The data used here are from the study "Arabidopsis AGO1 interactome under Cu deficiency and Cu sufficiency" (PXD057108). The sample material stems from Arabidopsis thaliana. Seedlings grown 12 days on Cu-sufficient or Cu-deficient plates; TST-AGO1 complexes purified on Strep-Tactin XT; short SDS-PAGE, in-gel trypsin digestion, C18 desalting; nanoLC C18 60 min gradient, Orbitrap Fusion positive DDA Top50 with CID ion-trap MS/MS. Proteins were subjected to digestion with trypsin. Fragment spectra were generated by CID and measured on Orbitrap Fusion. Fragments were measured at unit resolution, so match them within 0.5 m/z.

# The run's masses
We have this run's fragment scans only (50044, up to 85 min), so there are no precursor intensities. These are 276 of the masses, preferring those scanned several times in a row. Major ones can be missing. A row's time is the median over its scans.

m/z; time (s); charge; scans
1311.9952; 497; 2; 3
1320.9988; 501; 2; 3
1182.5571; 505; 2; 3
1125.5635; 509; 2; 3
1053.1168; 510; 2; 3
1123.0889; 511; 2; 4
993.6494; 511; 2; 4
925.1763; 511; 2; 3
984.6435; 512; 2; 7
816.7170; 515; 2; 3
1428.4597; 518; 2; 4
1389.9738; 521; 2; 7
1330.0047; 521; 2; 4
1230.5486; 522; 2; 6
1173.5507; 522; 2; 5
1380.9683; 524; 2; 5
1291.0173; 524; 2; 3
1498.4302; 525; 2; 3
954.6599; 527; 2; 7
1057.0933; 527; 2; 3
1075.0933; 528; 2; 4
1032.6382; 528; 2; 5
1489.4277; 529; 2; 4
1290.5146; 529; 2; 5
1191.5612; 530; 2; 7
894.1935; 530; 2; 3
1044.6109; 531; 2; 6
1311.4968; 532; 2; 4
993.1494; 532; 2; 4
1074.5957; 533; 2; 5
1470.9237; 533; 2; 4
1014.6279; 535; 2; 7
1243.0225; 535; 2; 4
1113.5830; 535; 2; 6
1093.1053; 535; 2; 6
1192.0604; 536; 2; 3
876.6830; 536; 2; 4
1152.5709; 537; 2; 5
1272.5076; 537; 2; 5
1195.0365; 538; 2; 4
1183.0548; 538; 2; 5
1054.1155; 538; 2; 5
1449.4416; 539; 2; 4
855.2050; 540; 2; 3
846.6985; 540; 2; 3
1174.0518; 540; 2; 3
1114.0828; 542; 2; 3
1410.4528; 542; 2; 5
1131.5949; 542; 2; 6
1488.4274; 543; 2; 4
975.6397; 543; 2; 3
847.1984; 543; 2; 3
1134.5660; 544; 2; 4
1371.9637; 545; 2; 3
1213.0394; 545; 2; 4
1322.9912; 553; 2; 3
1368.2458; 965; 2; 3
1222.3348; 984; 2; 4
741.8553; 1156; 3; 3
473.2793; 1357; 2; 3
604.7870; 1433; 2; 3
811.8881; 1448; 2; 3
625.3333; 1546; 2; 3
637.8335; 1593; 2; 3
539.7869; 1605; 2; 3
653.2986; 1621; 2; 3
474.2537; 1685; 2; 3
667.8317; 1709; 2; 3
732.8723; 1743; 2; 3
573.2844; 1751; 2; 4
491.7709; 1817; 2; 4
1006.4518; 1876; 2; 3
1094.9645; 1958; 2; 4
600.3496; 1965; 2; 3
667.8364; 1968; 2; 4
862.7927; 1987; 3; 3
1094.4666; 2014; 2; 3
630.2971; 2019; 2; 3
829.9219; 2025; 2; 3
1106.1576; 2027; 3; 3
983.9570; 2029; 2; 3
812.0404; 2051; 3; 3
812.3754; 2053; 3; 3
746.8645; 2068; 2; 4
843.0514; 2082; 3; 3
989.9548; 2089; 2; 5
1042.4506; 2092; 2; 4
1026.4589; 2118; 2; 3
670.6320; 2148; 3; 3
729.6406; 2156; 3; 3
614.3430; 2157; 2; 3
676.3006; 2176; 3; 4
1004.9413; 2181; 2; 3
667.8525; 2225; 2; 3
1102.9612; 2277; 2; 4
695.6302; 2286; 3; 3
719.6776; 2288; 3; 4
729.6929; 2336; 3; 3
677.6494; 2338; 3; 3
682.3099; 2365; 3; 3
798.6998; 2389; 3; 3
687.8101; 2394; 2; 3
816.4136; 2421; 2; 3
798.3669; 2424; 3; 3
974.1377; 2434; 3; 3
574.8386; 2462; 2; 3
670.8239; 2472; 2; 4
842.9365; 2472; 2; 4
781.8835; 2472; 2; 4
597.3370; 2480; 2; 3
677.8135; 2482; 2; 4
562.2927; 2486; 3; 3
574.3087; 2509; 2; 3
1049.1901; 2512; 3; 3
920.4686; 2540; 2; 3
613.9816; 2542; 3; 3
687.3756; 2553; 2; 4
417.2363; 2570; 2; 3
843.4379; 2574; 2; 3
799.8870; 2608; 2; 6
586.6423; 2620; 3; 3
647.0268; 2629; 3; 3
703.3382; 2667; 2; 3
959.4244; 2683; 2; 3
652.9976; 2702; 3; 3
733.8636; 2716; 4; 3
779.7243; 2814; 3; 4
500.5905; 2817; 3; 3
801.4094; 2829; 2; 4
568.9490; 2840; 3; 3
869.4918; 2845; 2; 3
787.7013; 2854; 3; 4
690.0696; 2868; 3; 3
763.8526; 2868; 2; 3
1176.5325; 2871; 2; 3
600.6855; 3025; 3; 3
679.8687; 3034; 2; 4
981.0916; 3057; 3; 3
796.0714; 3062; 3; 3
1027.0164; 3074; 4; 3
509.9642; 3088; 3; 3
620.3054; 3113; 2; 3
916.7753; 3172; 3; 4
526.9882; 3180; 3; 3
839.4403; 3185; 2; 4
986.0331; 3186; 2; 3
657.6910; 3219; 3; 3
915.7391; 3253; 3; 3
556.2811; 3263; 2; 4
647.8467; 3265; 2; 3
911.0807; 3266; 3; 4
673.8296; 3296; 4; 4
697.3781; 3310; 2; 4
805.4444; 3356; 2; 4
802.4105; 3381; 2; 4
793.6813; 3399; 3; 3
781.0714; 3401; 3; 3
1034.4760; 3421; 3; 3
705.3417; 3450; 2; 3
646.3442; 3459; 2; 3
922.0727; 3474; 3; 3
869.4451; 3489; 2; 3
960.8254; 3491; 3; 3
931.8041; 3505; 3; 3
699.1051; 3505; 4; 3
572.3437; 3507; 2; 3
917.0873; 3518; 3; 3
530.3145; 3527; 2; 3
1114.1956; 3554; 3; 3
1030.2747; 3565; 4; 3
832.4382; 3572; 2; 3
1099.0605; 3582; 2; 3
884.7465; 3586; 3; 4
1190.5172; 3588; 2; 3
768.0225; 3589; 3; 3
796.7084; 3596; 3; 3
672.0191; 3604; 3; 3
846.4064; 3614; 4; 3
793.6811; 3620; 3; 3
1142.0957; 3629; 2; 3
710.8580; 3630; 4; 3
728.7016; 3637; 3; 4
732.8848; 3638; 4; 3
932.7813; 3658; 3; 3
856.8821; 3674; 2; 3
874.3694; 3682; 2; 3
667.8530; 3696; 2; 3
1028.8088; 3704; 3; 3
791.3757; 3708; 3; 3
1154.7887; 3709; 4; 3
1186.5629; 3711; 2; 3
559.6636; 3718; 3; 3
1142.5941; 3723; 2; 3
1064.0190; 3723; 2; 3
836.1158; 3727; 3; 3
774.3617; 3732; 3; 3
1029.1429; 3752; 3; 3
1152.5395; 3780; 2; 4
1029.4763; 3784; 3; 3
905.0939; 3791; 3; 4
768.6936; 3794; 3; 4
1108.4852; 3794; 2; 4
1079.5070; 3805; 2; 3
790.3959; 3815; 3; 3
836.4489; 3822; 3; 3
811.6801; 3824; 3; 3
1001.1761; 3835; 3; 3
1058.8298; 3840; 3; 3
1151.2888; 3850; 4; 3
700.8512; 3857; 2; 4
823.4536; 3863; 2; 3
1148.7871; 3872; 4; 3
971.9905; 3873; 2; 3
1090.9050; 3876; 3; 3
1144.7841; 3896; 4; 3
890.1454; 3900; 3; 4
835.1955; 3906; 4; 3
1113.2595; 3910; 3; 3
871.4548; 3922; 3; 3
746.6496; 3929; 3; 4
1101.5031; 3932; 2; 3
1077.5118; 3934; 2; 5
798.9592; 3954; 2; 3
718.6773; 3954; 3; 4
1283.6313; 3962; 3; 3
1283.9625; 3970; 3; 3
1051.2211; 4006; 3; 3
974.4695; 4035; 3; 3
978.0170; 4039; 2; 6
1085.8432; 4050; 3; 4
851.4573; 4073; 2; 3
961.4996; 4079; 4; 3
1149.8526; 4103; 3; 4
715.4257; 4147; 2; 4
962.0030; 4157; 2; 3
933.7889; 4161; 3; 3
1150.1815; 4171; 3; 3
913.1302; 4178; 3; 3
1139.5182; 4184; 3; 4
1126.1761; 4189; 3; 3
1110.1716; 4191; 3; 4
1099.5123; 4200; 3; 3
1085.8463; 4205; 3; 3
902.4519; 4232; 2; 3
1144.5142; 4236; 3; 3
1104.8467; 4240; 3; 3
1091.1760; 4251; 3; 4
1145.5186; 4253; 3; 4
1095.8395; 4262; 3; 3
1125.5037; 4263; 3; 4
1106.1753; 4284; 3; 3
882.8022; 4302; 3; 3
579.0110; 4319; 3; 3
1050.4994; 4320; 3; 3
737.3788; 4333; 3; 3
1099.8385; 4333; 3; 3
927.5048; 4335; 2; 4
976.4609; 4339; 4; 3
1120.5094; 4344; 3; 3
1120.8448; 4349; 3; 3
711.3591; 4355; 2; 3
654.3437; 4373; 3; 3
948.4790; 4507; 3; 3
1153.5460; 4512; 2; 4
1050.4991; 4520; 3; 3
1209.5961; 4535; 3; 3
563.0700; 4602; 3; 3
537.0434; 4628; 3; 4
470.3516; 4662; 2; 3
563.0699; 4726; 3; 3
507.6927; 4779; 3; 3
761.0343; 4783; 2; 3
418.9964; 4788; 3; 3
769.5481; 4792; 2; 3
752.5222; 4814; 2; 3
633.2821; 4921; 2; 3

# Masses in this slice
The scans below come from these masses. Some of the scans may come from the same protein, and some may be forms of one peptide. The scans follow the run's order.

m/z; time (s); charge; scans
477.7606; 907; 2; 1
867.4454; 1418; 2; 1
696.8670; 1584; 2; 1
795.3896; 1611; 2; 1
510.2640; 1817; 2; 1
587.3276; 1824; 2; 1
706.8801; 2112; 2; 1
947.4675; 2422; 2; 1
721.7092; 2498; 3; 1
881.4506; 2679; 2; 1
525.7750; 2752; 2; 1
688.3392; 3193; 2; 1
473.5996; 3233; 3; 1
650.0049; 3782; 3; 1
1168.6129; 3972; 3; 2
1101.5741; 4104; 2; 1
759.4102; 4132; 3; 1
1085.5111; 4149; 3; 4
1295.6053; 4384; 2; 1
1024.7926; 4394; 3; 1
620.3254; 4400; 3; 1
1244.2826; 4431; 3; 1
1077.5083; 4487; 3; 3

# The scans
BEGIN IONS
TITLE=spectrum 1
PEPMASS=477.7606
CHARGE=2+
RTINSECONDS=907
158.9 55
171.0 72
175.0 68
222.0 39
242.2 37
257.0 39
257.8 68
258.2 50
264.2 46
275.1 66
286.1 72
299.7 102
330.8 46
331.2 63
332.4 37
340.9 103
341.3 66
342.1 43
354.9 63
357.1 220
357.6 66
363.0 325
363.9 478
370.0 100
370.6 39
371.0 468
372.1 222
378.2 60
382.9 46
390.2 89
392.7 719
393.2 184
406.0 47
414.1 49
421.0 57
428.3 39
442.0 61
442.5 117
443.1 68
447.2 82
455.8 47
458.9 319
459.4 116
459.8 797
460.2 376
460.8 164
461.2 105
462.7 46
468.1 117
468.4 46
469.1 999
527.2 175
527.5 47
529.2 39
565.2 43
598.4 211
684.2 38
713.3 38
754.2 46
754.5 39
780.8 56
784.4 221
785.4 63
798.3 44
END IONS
Peak labels:
175.0,y1+
242.2,b3+
286.1,y2-NH3+
299.7,y5++
357.1,b4+
390.2,y3+
392.7,y7++
442.5,y8++
469.1,prec-H2O++
527.2,y4+
565.2,b6+
598.4,y5+
713.3,y6+
784.4,y7+
785.4,y7+ isotope
Call: AVADAHSKR
ID confidence: 0.99
Source protein: 26S proteasome non-ATPase regulatory subunit 11 homolog (RPN6, Q9LP45)

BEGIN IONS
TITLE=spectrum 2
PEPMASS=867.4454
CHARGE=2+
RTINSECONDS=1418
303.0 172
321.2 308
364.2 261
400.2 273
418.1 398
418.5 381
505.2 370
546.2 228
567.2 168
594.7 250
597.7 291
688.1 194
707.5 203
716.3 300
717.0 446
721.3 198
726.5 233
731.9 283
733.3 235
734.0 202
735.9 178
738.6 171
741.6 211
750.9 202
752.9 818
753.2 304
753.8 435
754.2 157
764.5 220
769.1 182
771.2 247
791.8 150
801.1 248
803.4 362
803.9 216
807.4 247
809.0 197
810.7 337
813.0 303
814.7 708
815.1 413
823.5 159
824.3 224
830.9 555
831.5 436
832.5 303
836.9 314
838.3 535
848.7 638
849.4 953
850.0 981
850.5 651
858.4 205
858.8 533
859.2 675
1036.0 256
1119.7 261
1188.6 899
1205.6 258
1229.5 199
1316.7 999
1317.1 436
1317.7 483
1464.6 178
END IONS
Peak labels:
321.2,y3+ or a3+
400.2,y4-H2O+
418.1,y4+
505.2,b4+
546.2,y5+
707.5,b13++
716.3,y7+
741.6,y14-H2O++
858.8,prec-H2O++
1188.6,b11+
1229.5,y12+
1316.7,b12+
Call: AYNRPSEEAVAKPSSK
ID confidence: 0.98
Source protein: Protein RETICULATA-RELATED 1, chloroplastic (AN1_LOCUS23219, A0A654G4D5)

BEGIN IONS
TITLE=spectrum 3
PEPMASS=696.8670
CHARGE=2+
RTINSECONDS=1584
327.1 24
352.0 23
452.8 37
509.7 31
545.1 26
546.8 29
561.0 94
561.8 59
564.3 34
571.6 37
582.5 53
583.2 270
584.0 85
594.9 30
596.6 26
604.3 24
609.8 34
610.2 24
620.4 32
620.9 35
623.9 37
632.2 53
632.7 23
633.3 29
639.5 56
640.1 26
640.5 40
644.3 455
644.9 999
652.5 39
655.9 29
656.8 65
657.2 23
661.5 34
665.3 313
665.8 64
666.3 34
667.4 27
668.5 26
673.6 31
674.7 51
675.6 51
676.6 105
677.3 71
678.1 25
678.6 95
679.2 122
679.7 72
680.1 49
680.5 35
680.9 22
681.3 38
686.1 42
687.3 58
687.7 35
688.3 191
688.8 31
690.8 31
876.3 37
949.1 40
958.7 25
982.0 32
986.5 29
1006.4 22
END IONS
Peak labels:
676.6,b6+
688.3,prec-H2O++
Call: YKVAVDAEEGRR
ID confidence: 0.90
Source protein: Importin subunit alpha-2 (IMPA2, F4JL11) (or a close relative)

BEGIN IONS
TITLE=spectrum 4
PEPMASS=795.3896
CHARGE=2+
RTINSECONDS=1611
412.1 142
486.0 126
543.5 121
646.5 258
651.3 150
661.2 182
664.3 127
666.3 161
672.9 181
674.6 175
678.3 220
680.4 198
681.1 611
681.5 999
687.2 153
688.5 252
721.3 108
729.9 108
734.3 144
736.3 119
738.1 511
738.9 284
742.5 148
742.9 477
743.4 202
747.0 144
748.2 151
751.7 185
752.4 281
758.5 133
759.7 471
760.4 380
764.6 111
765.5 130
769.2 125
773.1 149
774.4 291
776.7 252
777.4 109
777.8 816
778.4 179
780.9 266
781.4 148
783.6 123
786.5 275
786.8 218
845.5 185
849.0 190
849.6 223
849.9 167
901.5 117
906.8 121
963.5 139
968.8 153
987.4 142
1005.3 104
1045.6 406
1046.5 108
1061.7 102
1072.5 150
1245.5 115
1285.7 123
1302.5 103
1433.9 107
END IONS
Peak labels:
646.5,y6+
774.4,y7+
786.5,prec-H2O++
845.5,y8+
1045.6,y10+
1046.5,y10+ isotope
1245.5,b11+
1285.7,y12-NH3+
1302.5,y12+
Call: MRQEAEAQATEVAR
ID confidence: 0.90
Source protein: SH3 domain-containing protein 2 (SH3P2, Q8VWF1)

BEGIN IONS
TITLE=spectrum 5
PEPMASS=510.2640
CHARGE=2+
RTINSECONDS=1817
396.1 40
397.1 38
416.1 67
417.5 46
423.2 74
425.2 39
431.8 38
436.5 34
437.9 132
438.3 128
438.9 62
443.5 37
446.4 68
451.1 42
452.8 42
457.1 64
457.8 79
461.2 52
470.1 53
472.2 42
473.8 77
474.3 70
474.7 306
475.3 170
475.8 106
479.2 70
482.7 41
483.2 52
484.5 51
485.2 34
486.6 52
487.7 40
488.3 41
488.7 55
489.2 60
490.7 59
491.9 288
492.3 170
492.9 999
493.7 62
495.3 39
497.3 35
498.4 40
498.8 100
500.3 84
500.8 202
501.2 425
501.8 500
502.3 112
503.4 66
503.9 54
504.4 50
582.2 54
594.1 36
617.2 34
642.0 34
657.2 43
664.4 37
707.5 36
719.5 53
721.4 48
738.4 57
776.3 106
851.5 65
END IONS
Peak labels: none made
Call: no peptide assigned

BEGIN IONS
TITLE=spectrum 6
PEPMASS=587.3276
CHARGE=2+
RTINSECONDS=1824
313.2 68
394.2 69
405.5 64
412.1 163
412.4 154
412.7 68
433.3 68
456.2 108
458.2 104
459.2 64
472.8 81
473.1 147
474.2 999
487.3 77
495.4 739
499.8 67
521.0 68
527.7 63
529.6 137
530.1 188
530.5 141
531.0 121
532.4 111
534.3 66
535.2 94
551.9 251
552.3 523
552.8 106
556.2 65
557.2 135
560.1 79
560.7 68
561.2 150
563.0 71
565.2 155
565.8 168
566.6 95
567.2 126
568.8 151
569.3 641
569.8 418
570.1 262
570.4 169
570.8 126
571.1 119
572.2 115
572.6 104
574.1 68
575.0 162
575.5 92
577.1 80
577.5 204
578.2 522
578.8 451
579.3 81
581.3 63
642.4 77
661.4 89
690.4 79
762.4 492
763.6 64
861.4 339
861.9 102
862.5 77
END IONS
Peak labels:
313.2,b3+
394.2,b4-H2O+
412.4,b4+
495.4,y8++ or b5-H2O+
532.4,y4+
552.3,y9++
578.2,prec-H2O++
642.4,b6+
661.4,y5+
762.4,y6+
861.4,y7+
Call: ALKVTEEVER
ID confidence: 0.90
Source protein: Ferredoxin--nitrite reductase, chloroplastic (NIR1, Q39161)

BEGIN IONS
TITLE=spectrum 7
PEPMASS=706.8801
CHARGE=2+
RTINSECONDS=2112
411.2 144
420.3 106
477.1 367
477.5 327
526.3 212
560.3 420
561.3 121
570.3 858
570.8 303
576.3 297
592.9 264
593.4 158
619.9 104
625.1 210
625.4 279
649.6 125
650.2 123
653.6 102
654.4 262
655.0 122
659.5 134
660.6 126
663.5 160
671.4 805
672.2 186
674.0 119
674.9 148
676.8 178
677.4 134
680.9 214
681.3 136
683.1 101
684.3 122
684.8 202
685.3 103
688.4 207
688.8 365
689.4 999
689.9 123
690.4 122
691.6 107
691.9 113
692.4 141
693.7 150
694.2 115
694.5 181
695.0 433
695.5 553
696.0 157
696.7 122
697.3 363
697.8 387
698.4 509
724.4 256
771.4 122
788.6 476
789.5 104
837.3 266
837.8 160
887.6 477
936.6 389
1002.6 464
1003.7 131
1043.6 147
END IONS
Peak labels:
411.2,b4+
420.3,y4+
477.1,y5+
526.3,b5+
570.3,y11++
576.3,y6+
625.4,b6+
663.5,y13++
689.4,y7+
697.8,prec-H2O++
724.4,b7+
788.6,y8+
789.5,y8+ isotope
887.6,y9+
936.6,b9+
1002.6,y10+
1003.7,y10+ isotope
Call: SSVHDVVLVGGSTR
ID confidence: 0.99
Source protein: Heat shock 70 kDa protein 4 (HSP70-4, Q9LHA8) (or a close relative)

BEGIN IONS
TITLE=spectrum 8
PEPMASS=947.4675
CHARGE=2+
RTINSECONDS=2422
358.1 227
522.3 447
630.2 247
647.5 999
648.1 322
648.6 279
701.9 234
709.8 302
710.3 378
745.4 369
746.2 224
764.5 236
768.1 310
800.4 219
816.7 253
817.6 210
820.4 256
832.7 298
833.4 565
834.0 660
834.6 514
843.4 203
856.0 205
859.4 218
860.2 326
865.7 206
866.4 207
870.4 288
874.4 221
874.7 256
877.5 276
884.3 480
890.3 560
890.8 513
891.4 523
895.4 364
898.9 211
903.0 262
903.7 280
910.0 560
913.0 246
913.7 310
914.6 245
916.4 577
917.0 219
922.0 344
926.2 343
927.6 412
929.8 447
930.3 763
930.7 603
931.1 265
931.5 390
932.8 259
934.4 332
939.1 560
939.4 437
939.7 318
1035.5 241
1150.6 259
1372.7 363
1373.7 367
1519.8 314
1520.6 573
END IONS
Peak labels:
358.1,y3-NH3+
522.3,y4+
709.8,y12++
745.4,b6+
746.2,b6+ isotope
859.4,b7+
877.5,y7+
1035.5,y9+
1372.7,b12+
1373.7,b12+ isotope
1519.8,b13+
Call: TC[Carbamidomethyl]VDRINSANQIFNNK
ID confidence: 0.99
Source protein: GDSL esterase/lipase At1g29670 (At1g29670, Q9C7N4)

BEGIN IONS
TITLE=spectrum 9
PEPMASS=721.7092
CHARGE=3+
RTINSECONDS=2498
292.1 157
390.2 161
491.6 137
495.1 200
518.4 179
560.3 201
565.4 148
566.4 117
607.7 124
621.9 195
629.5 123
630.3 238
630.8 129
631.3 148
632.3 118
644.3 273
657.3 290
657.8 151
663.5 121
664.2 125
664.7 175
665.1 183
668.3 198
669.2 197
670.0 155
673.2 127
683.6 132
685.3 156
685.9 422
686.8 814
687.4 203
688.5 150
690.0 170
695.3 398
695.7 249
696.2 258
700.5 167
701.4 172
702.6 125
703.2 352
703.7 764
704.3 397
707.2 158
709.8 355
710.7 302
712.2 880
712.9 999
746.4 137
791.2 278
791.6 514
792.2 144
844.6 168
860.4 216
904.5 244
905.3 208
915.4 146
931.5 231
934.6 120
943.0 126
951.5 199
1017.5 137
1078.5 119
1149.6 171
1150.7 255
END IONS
Peak labels:
630.3,b11++
644.3,y5+
686.8,b12++
709.8,y12++
791.6,y6+
844.6,y14++
904.5,y7+
951.5,y16++
1017.5,b9+
Call: TC[Carbamidomethyl]VDRINSANQIFNNKLR
ID confidence: 0.99
Source protein: GDSL esterase/lipase At1g29670 (At1g29670, Q9C7N4)

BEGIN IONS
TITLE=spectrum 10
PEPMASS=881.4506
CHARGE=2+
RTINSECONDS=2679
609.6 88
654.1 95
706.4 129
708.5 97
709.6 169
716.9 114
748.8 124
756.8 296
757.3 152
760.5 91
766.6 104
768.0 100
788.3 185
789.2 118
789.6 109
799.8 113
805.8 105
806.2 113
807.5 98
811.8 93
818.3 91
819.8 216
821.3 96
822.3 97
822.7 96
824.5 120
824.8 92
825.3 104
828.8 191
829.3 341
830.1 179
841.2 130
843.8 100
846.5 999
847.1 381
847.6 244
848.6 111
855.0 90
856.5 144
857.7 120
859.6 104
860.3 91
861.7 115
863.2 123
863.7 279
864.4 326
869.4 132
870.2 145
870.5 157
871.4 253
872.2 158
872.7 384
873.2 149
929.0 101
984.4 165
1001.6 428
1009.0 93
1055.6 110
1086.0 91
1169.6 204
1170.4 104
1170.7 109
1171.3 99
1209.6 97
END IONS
Peak labels:
871.4,y7+
872.2,y7+ isotope
872.7,prec-H2O++
984.4,y8+
1055.6,y9+
1169.6,y10+
Call: YSTQLNALYNYGARK
ID confidence: 0.99
Source protein: GDSL esterase/lipase At1g29670 (At1g29670, Q9C7N4)

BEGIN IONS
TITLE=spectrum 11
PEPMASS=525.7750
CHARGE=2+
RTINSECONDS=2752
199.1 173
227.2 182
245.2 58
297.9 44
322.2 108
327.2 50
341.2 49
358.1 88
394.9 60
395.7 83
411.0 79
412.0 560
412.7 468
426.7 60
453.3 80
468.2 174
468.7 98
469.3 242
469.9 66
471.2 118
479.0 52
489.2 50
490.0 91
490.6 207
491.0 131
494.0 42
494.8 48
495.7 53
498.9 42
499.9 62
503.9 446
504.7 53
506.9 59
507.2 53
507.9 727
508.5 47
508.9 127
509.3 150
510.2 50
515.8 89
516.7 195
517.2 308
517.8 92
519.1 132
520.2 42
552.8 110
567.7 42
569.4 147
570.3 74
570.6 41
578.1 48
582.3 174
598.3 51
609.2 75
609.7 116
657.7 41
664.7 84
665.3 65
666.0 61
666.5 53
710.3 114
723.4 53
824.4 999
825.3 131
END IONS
Peak labels:
199.1,a2+
227.2,b2+
322.2,y2+
341.2,b3+
453.3,y3+
469.3,b4+
516.7,prec-H2O++
582.3,y4+
598.3,b5+
710.3,y5+
824.4,y6+
825.3,y6+ isotope
Call: LLNQEMFR
ID confidence: 0.99
Source protein: KH domain-containing protein At2g38610 (At2g38610, Q9ZVI3)

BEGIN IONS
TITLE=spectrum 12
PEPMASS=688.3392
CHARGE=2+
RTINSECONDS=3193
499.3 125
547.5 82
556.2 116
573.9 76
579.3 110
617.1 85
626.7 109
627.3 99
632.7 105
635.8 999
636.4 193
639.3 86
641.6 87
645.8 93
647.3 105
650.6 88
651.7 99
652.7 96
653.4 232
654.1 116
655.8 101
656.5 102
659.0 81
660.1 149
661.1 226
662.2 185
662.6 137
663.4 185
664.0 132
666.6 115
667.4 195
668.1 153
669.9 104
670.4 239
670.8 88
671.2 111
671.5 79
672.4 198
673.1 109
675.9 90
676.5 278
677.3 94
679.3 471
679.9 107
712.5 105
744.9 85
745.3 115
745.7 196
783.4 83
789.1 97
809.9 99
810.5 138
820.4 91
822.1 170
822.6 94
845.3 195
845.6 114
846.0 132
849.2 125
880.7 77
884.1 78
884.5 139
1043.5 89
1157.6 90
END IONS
Peak labels:
547.5,y5+
556.2,b6+
676.5,y6+
677.3,y6+ isotope
679.3,prec-H2O++
820.4,y8+
1043.5,b11+
1157.6,b12+
Call: QALDGASGETINLS
ID confidence: 0.90
Source protein: YTH domain-containing protein ECT1 (ECT1, Q3MK94)

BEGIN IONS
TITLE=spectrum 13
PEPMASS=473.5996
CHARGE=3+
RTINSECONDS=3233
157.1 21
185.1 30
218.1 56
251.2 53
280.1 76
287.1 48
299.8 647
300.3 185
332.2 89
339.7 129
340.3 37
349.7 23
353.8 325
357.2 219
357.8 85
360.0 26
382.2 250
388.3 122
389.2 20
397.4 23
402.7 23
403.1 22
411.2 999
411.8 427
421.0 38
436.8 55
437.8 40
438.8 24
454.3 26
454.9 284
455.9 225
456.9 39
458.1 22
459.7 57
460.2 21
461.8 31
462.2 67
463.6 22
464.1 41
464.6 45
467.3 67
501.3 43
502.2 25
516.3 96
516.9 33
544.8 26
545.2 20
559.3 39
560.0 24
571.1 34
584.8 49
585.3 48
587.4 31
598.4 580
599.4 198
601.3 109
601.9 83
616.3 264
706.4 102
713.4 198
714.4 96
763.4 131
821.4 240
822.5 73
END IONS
Peak labels:
218.1,y2+
251.2,b2+
299.8,y6++
353.8,b7++
357.2,y7++
388.3,y4+
389.2,y4+ isotope
411.2,b8++
459.7,b9++
462.2,b5+
501.3,y5+
516.3,b10++
544.8,b11++
559.3,b6+
598.4,y6+
599.4,y6+ isotope
601.3,b12++
706.4,b7+
713.4,y7+
714.4,y7+ isotope
821.4,b8+
822.5,b8+ isotope
Call: LHPGGPFDPLGLAK
ID confidence: 0.99
Source protein: Chlorophyll a-b binding protein CP26, chloroplastic (LHCB5, Q9XF89)

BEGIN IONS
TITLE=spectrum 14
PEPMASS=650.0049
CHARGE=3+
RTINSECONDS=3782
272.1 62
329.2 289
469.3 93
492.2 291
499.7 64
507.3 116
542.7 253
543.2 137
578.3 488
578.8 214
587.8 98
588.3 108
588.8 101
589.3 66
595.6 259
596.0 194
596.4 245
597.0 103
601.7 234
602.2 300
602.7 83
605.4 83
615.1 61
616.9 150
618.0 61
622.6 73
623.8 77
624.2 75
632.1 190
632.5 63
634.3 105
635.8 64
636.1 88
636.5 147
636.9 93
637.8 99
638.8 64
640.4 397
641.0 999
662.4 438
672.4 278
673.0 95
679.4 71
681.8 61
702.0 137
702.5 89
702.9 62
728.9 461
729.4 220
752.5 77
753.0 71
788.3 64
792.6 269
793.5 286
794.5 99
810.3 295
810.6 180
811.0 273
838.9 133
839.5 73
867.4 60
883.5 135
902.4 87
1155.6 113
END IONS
Peak labels:
329.2,y3+
492.2,y4+
507.3,b11++
542.7,b12++
578.3,b13++
588.3,y5-NH3+
605.4,y5+
662.4,y6+
672.4,b15++
728.9,b16++
793.5,y7+
794.5,y7+ isotope
810.3,b17++
838.9,y17++ or b18++
867.4,y18++
1155.6,b13+
Call: LTGITGGDQVAAAMGIYGPR
ID confidence: 0.90
Source protein: Sedoheptulose-1,7-bisphosphatase, chloroplastic (At3g55800, P46283)

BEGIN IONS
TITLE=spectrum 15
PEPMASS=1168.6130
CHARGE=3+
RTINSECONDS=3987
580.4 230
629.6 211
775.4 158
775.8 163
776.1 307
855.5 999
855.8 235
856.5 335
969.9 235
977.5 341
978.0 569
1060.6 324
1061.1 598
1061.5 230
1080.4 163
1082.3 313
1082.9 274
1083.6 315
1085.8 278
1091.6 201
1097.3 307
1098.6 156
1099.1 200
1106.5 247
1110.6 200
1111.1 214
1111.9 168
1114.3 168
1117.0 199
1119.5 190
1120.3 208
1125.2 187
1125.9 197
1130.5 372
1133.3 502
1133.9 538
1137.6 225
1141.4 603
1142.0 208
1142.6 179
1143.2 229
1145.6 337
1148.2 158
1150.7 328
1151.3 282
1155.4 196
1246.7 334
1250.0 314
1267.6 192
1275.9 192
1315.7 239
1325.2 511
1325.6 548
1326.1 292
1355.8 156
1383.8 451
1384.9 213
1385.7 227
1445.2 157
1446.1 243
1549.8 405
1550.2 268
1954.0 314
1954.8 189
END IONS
Peak labels:
629.6,y6+
775.8,y15++
855.5,y8+
977.5,b18++
1060.6,y21++
1082.9,b20++
1097.3,y31+++
1098.6,y10+
1111.1,b21++
1246.7,b11+
1250.0,y24++
1267.6,b24++
1315.7,b25-H2O++
1325.2,b25++
1355.8,a12+
1383.8,b12+
1384.9,b12+ isotope
1445.2,y27++
1549.8,y15+
1954.0,b18+
1954.8,b18+ isotope
Call: ITNGLDFEDKLHPGGPFDPLGLAKDPEQGALLK isolated at M+1
ID confidence: 0.75
Runners-up: ITN[Deamidated]GLDFEDKLHPGGPFDPLGLAKDPEQGALLK 0.05
Source protein: Chlorophyll a-b binding protein CP26, chloroplastic (LHCB5, Q9XF89)

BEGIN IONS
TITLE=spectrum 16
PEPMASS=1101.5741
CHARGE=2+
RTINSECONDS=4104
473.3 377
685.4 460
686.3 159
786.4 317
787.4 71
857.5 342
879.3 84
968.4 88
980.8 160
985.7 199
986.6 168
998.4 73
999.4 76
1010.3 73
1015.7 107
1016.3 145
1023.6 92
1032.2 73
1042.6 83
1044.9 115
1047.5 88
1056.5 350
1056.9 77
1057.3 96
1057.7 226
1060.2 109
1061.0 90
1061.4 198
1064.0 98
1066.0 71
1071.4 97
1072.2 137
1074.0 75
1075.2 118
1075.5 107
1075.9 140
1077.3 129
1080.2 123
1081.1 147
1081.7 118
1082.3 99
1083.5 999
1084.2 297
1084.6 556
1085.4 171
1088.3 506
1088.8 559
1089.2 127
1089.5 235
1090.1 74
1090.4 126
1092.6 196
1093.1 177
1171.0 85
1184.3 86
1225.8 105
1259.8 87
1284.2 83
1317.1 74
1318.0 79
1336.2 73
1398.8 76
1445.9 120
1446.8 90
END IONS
Peak labels:
473.3,y4+
685.4,y6+
686.3,y6+ isotope
786.4,y7+
787.4,y7+ isotope
857.5,y8+
980.8,y18++
1056.5,y10+
1092.6,prec-H2O++
1398.8,b13-H2O+
1445.9,y13+
1446.8,y13+ isotope
Call: EIGQSLEEFLAQATPDKGLR
ID confidence: 0.90
Source protein: Sedoheptulose-1,7-bisphosphatase, chloroplastic (At3g55800, P46283)

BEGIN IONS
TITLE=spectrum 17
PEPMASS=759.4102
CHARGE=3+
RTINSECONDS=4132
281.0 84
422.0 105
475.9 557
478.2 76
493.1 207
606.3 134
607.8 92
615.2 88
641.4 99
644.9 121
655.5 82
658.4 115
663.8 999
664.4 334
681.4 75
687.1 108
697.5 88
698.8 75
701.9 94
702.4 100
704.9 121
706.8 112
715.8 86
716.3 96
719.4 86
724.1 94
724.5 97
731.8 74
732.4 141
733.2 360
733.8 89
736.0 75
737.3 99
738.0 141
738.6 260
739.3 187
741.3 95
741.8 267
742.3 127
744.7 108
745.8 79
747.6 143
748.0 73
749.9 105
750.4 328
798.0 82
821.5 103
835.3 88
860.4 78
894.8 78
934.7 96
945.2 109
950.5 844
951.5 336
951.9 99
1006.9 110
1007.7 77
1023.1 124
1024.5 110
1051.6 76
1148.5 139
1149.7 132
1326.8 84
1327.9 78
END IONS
Peak labels:
475.9,y8++
478.2,y4+
663.8,b11++
738.6,b6+
739.3,y6+
934.7,b8+
950.5,y8+
951.5,y8+ isotope
1023.1,b17++
1051.6,b18++
1326.8,b11+
1327.9,b11+ isotope
Call: ILRLEIPVDNYPNFNFVGR
ID confidence: 0.90
Source protein: KH domain-containing protein At2g38610 (At2g38610, Q9ZVI3)

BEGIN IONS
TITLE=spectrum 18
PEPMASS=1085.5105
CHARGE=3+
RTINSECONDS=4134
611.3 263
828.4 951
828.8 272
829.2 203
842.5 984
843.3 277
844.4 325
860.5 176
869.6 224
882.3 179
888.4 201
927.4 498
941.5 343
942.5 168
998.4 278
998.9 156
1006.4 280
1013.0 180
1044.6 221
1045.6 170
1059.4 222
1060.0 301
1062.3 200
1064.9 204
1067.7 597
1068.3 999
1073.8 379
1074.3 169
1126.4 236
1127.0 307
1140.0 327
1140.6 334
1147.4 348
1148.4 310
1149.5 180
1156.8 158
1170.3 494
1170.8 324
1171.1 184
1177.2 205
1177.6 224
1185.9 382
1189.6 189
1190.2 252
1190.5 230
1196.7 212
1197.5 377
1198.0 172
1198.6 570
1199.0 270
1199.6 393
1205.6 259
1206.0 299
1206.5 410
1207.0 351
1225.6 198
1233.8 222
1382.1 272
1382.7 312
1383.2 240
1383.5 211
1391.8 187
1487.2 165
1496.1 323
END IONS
Peak labels:
842.5,y14++ or b15++
998.4,b18++ or y26-H2O+++
1199.0,y20++
Call: IEDAIDQAIEWLDGNQLAEADEFEDKM[Oxidation]K isolated at M+2
ID confidence: 0.30
Source protein: Heat shock 70 kDa protein 4 (HSP70-4, Q9LHA8), if the peptide is right

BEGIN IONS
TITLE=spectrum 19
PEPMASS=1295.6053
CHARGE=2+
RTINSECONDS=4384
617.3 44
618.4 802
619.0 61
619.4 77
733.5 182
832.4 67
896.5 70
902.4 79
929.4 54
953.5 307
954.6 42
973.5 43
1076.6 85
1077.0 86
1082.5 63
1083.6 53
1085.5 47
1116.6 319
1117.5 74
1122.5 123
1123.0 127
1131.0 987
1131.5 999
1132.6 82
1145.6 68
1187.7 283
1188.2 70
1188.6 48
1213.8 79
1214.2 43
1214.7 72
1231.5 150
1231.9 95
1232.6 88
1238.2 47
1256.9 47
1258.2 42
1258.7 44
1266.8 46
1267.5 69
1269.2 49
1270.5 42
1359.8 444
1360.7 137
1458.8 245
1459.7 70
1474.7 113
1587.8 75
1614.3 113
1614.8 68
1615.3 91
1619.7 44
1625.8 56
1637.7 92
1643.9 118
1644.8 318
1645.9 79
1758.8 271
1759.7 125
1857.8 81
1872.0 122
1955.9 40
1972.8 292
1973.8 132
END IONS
Peak labels:
618.4,y6+
733.5,y7+
832.4,b7+
896.5,y8+
929.4,b8-NH3+
953.5,y9+
954.6,y9+ isotope
1082.5,y20++
1116.6,y10+
1117.5,y10+ isotope
1131.0,y21++
1187.7,y22++
1231.5,y11+ or b11+
1270.5,y12-H2O+
1359.8,y13+ or b13+
1458.8,y14+
1459.7,y14+ isotope
1474.7,b14+
1587.8,y15+
1619.7,b15-H2O+
1637.7,b15+
1644.8,y16+
1645.9,y16+ isotope
1758.8,y17+
1759.7,y17+ isotope
1857.8,b17+
1872.0,y18+
1955.9,b18-NH3+
1972.8,b18+
1973.8,b18+ isotope
Call: SEIPEYLNGEVAGDYGYDPFGLGK
ID confidence: 0.99
Source protein: Chlorophyll a-b binding protein CP26, chloroplastic (LHCB5, Q9XF89)

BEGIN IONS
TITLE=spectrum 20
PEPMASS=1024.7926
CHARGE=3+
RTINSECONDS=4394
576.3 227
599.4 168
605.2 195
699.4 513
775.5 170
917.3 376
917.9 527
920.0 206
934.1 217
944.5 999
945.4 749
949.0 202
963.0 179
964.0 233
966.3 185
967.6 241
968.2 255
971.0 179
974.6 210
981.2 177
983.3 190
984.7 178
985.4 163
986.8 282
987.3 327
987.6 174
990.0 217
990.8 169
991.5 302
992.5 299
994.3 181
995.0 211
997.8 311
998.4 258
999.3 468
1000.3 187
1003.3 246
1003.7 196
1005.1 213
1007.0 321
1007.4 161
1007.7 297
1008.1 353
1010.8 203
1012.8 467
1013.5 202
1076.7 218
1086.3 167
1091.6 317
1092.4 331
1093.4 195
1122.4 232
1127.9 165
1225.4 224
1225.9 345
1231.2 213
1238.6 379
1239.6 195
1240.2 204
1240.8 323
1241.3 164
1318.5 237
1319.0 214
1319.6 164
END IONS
Peak labels:
599.4,y5+
605.2,b5-H2O+
775.5,b7-H2O+
917.9,b16++
944.5,y8+
945.4,y8+ isotope
1091.6,y9+
1225.4,y21++
1238.6,y10+
1239.6,y10+ isotope
1318.5,b22++ or y23++
Call: C[Carbamidomethyl]IYSVGLGSNDYLNNYFM[Oxidation]PTFYSSSR isolated at M+1
ID confidence: 0.80
Source protein: GDSL esterase/lipase At1g29670 (At1g29670, Q9C7N4), if the peptide is right

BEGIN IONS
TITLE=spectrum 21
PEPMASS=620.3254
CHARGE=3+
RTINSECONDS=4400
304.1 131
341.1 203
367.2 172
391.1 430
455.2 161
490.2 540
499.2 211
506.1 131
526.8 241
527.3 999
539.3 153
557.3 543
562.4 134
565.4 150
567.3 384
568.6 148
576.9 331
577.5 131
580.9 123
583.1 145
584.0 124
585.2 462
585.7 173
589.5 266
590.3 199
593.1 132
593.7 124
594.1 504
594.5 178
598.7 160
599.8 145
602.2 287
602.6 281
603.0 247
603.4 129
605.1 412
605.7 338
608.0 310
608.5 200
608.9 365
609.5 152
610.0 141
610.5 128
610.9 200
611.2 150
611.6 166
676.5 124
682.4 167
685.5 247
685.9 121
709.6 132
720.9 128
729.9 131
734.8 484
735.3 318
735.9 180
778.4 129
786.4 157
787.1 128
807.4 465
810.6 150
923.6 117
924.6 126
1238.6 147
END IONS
Peak labels:
304.1,y2+
341.1,b3+
391.1,y3+
490.2,y4+
526.8,b9++
567.3,b5+
589.5,y10++
610.9,b11-H2O++
676.5,b12-H2O++
682.4,b6+
685.5,b12++
734.8,b13++
778.4,b14++
807.4,y7+
923.6,b8+
1238.6,b11+
Call: VLQILDQLEGEMVSER
ID confidence: 0.99
Source protein: SH3 domain-containing protein 2 (SH3P2, Q8VWF1)

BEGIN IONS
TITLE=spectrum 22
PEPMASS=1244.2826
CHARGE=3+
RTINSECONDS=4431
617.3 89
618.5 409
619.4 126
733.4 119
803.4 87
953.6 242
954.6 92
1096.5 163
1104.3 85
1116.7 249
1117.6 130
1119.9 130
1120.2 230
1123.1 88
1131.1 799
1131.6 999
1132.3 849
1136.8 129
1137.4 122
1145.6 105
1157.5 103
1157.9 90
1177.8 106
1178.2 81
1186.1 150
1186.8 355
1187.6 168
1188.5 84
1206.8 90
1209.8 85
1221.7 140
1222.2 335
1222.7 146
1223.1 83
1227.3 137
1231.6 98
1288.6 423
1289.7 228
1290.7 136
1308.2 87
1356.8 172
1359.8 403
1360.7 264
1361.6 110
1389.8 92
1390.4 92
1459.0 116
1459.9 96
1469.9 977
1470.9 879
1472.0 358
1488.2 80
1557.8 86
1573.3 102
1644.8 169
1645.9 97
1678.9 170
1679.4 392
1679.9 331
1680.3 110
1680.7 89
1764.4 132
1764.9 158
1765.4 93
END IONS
Compared with scan 19, this peptide measures about 1140.63 Da heavier. Recurring here: that scan's y6+, y7+, y9+, y10+ and y16+.
Peak labels:
618.5,y6+
619.4,y6+ isotope
733.4,y7+
953.6,y9+
954.6,y9+ isotope
1116.7,y10+
1117.6,y10+ isotope
1120.2,y31+++
1131.6,y21++
1137.4,b20++
1157.9,y32+++
1177.8,b21-H2O++
1186.8,b21++
1206.8,y33+++
1209.8,b11-H2O+
1222.2,b22++
1231.6,y11+
1288.6,y12+
1289.7,y12+ isotope
1308.2,b24++
1356.8,b12+
1359.8,y13+
1360.7,y13+ isotope
1389.8,b25++
1469.9,b13+
1470.9,b13+ isotope
1488.2,y27++
1573.3,y29++
1644.8,y16+
1645.9,y16+ isotope
1679.4,y31++ or b30++
1764.4,b32++
Call: IFLPDGLLDRSEIPEYLN[Deamidated]GEVAGDYGYDPFGLGK
ID confidence: 0.70
Source protein: Chlorophyll a-b binding protein CP26, chloroplastic (LHCB5, Q9XF89), if the peptide is right

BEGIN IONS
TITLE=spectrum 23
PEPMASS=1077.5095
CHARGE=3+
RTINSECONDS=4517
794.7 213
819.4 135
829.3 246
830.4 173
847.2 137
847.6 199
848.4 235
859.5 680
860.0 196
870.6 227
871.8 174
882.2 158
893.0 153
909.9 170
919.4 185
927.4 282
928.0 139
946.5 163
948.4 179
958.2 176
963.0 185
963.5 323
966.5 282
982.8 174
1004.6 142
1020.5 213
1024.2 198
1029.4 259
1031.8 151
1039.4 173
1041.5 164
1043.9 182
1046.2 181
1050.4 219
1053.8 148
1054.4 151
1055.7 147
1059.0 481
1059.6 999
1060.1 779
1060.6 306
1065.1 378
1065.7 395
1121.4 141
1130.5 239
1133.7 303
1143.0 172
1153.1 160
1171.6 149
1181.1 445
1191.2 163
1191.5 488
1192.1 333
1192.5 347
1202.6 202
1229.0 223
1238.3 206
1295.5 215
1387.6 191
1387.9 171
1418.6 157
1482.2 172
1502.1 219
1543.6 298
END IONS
Peak labels: none made
Call: unknown

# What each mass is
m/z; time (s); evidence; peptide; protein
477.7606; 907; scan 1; AVADAHSKR; RPN6
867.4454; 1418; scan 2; AYNRPSEEAVAKPSSK; Protein RETICULATA-RELATED 1, chloroplastic (A0A654G4D5)
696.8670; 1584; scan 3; YKVAVDAEEGRR; IMPA2 (or a close relative)
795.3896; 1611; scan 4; MRQEAEAQATEVAR; SH3P2
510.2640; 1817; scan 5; unlabelled; -
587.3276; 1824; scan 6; ALKVTEEVER; NIR1
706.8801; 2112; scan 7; SSVHDVVLVGGSTR; HSP70-4 (or a close relative)
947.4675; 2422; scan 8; TC[Carbamidomethyl]VDRINSANQIFNNK; At1g29670
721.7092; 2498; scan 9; TC[Carbamidomethyl]VDRINSANQIFNNKLR; At1g29670
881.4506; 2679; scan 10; YSTQLNALYNYGARK; At1g29670
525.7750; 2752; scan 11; LLNQEMFR; At2g38610
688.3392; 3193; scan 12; QALDGASGETINLS; ECT1
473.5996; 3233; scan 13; LHPGGPFDPLGLAK; LHCB5
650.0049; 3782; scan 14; LTGITGGDQVAAAMGIYGPR; At3g55800
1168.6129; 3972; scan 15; ITNGLDFEDKLHPGGPFDPLGLAKDPEQGALLK isolated at M+1 (modification uncertain); LHCB5
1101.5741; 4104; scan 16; EIGQSLEEFLAQATPDKGLR; At3g55800
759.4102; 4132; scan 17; ILRLEIPVDNYPNFNFVGR; At2g38610
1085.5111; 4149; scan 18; IEDAIDQAIEWLDGNQLAEADEFEDKM[Oxidation]K isolated at M+2 (only a guess); HSP70-4, if the peptide is right
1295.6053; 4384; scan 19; SEIPEYLNGEVAGDYGYDPFGLGK; LHCB5
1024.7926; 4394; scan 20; C[Carbamidomethyl]IYSVGLGSNDYLNNYFM[Oxidation]PTFYSSSR isolated at M+1 (uncertain); At1g29670, if the peptide is right
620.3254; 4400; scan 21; VLQILDQLEGEMVSER; SH3P2
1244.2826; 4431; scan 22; IFLPDGLLDRSEIPEYLN[Deamidated]GEVAGDYGYDPFGLGK (uncertain); LHCB5, if the peptide is right
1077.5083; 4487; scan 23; unlabelled; -

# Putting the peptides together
- Scans 4 and 21: 2 peptides of SH3 domain-containing protein 2 (SH3P2, Q8VWF1). These scans cover residues 159-172 and 244-259 of its 368 residues.
- Scans 8, 9 and 10: 3 peptides of GDSL esterase/lipase At1g29670 (At1g29670, Q9C7N4). These scans cover residues 200-214 and 238-255 of its 363 residues. Scan 20 may belong here too.
- Scans 11 and 17: 2 peptides of KH domain-containing protein At2g38610 (At2g38610, Q9ZVI3). These scans cover residues 56-63 and 137-155 of its 286 residues.
- Scans 13, 15 and 19: 3 peptides of Chlorophyll a-b binding protein CP26, chloroplastic (LHCB5, Q9XF89). These scans cover residues 79-102 and 190-222 of its 280 residues. Scan 22 may belong here too.
- Scans 14 and 16: 2 peptides of Sedoheptulose-1,7-bisphosphatase, chloroplastic (At3g55800, P46283). These scans cover residues 75-94 and 203-222 of its 393 residues.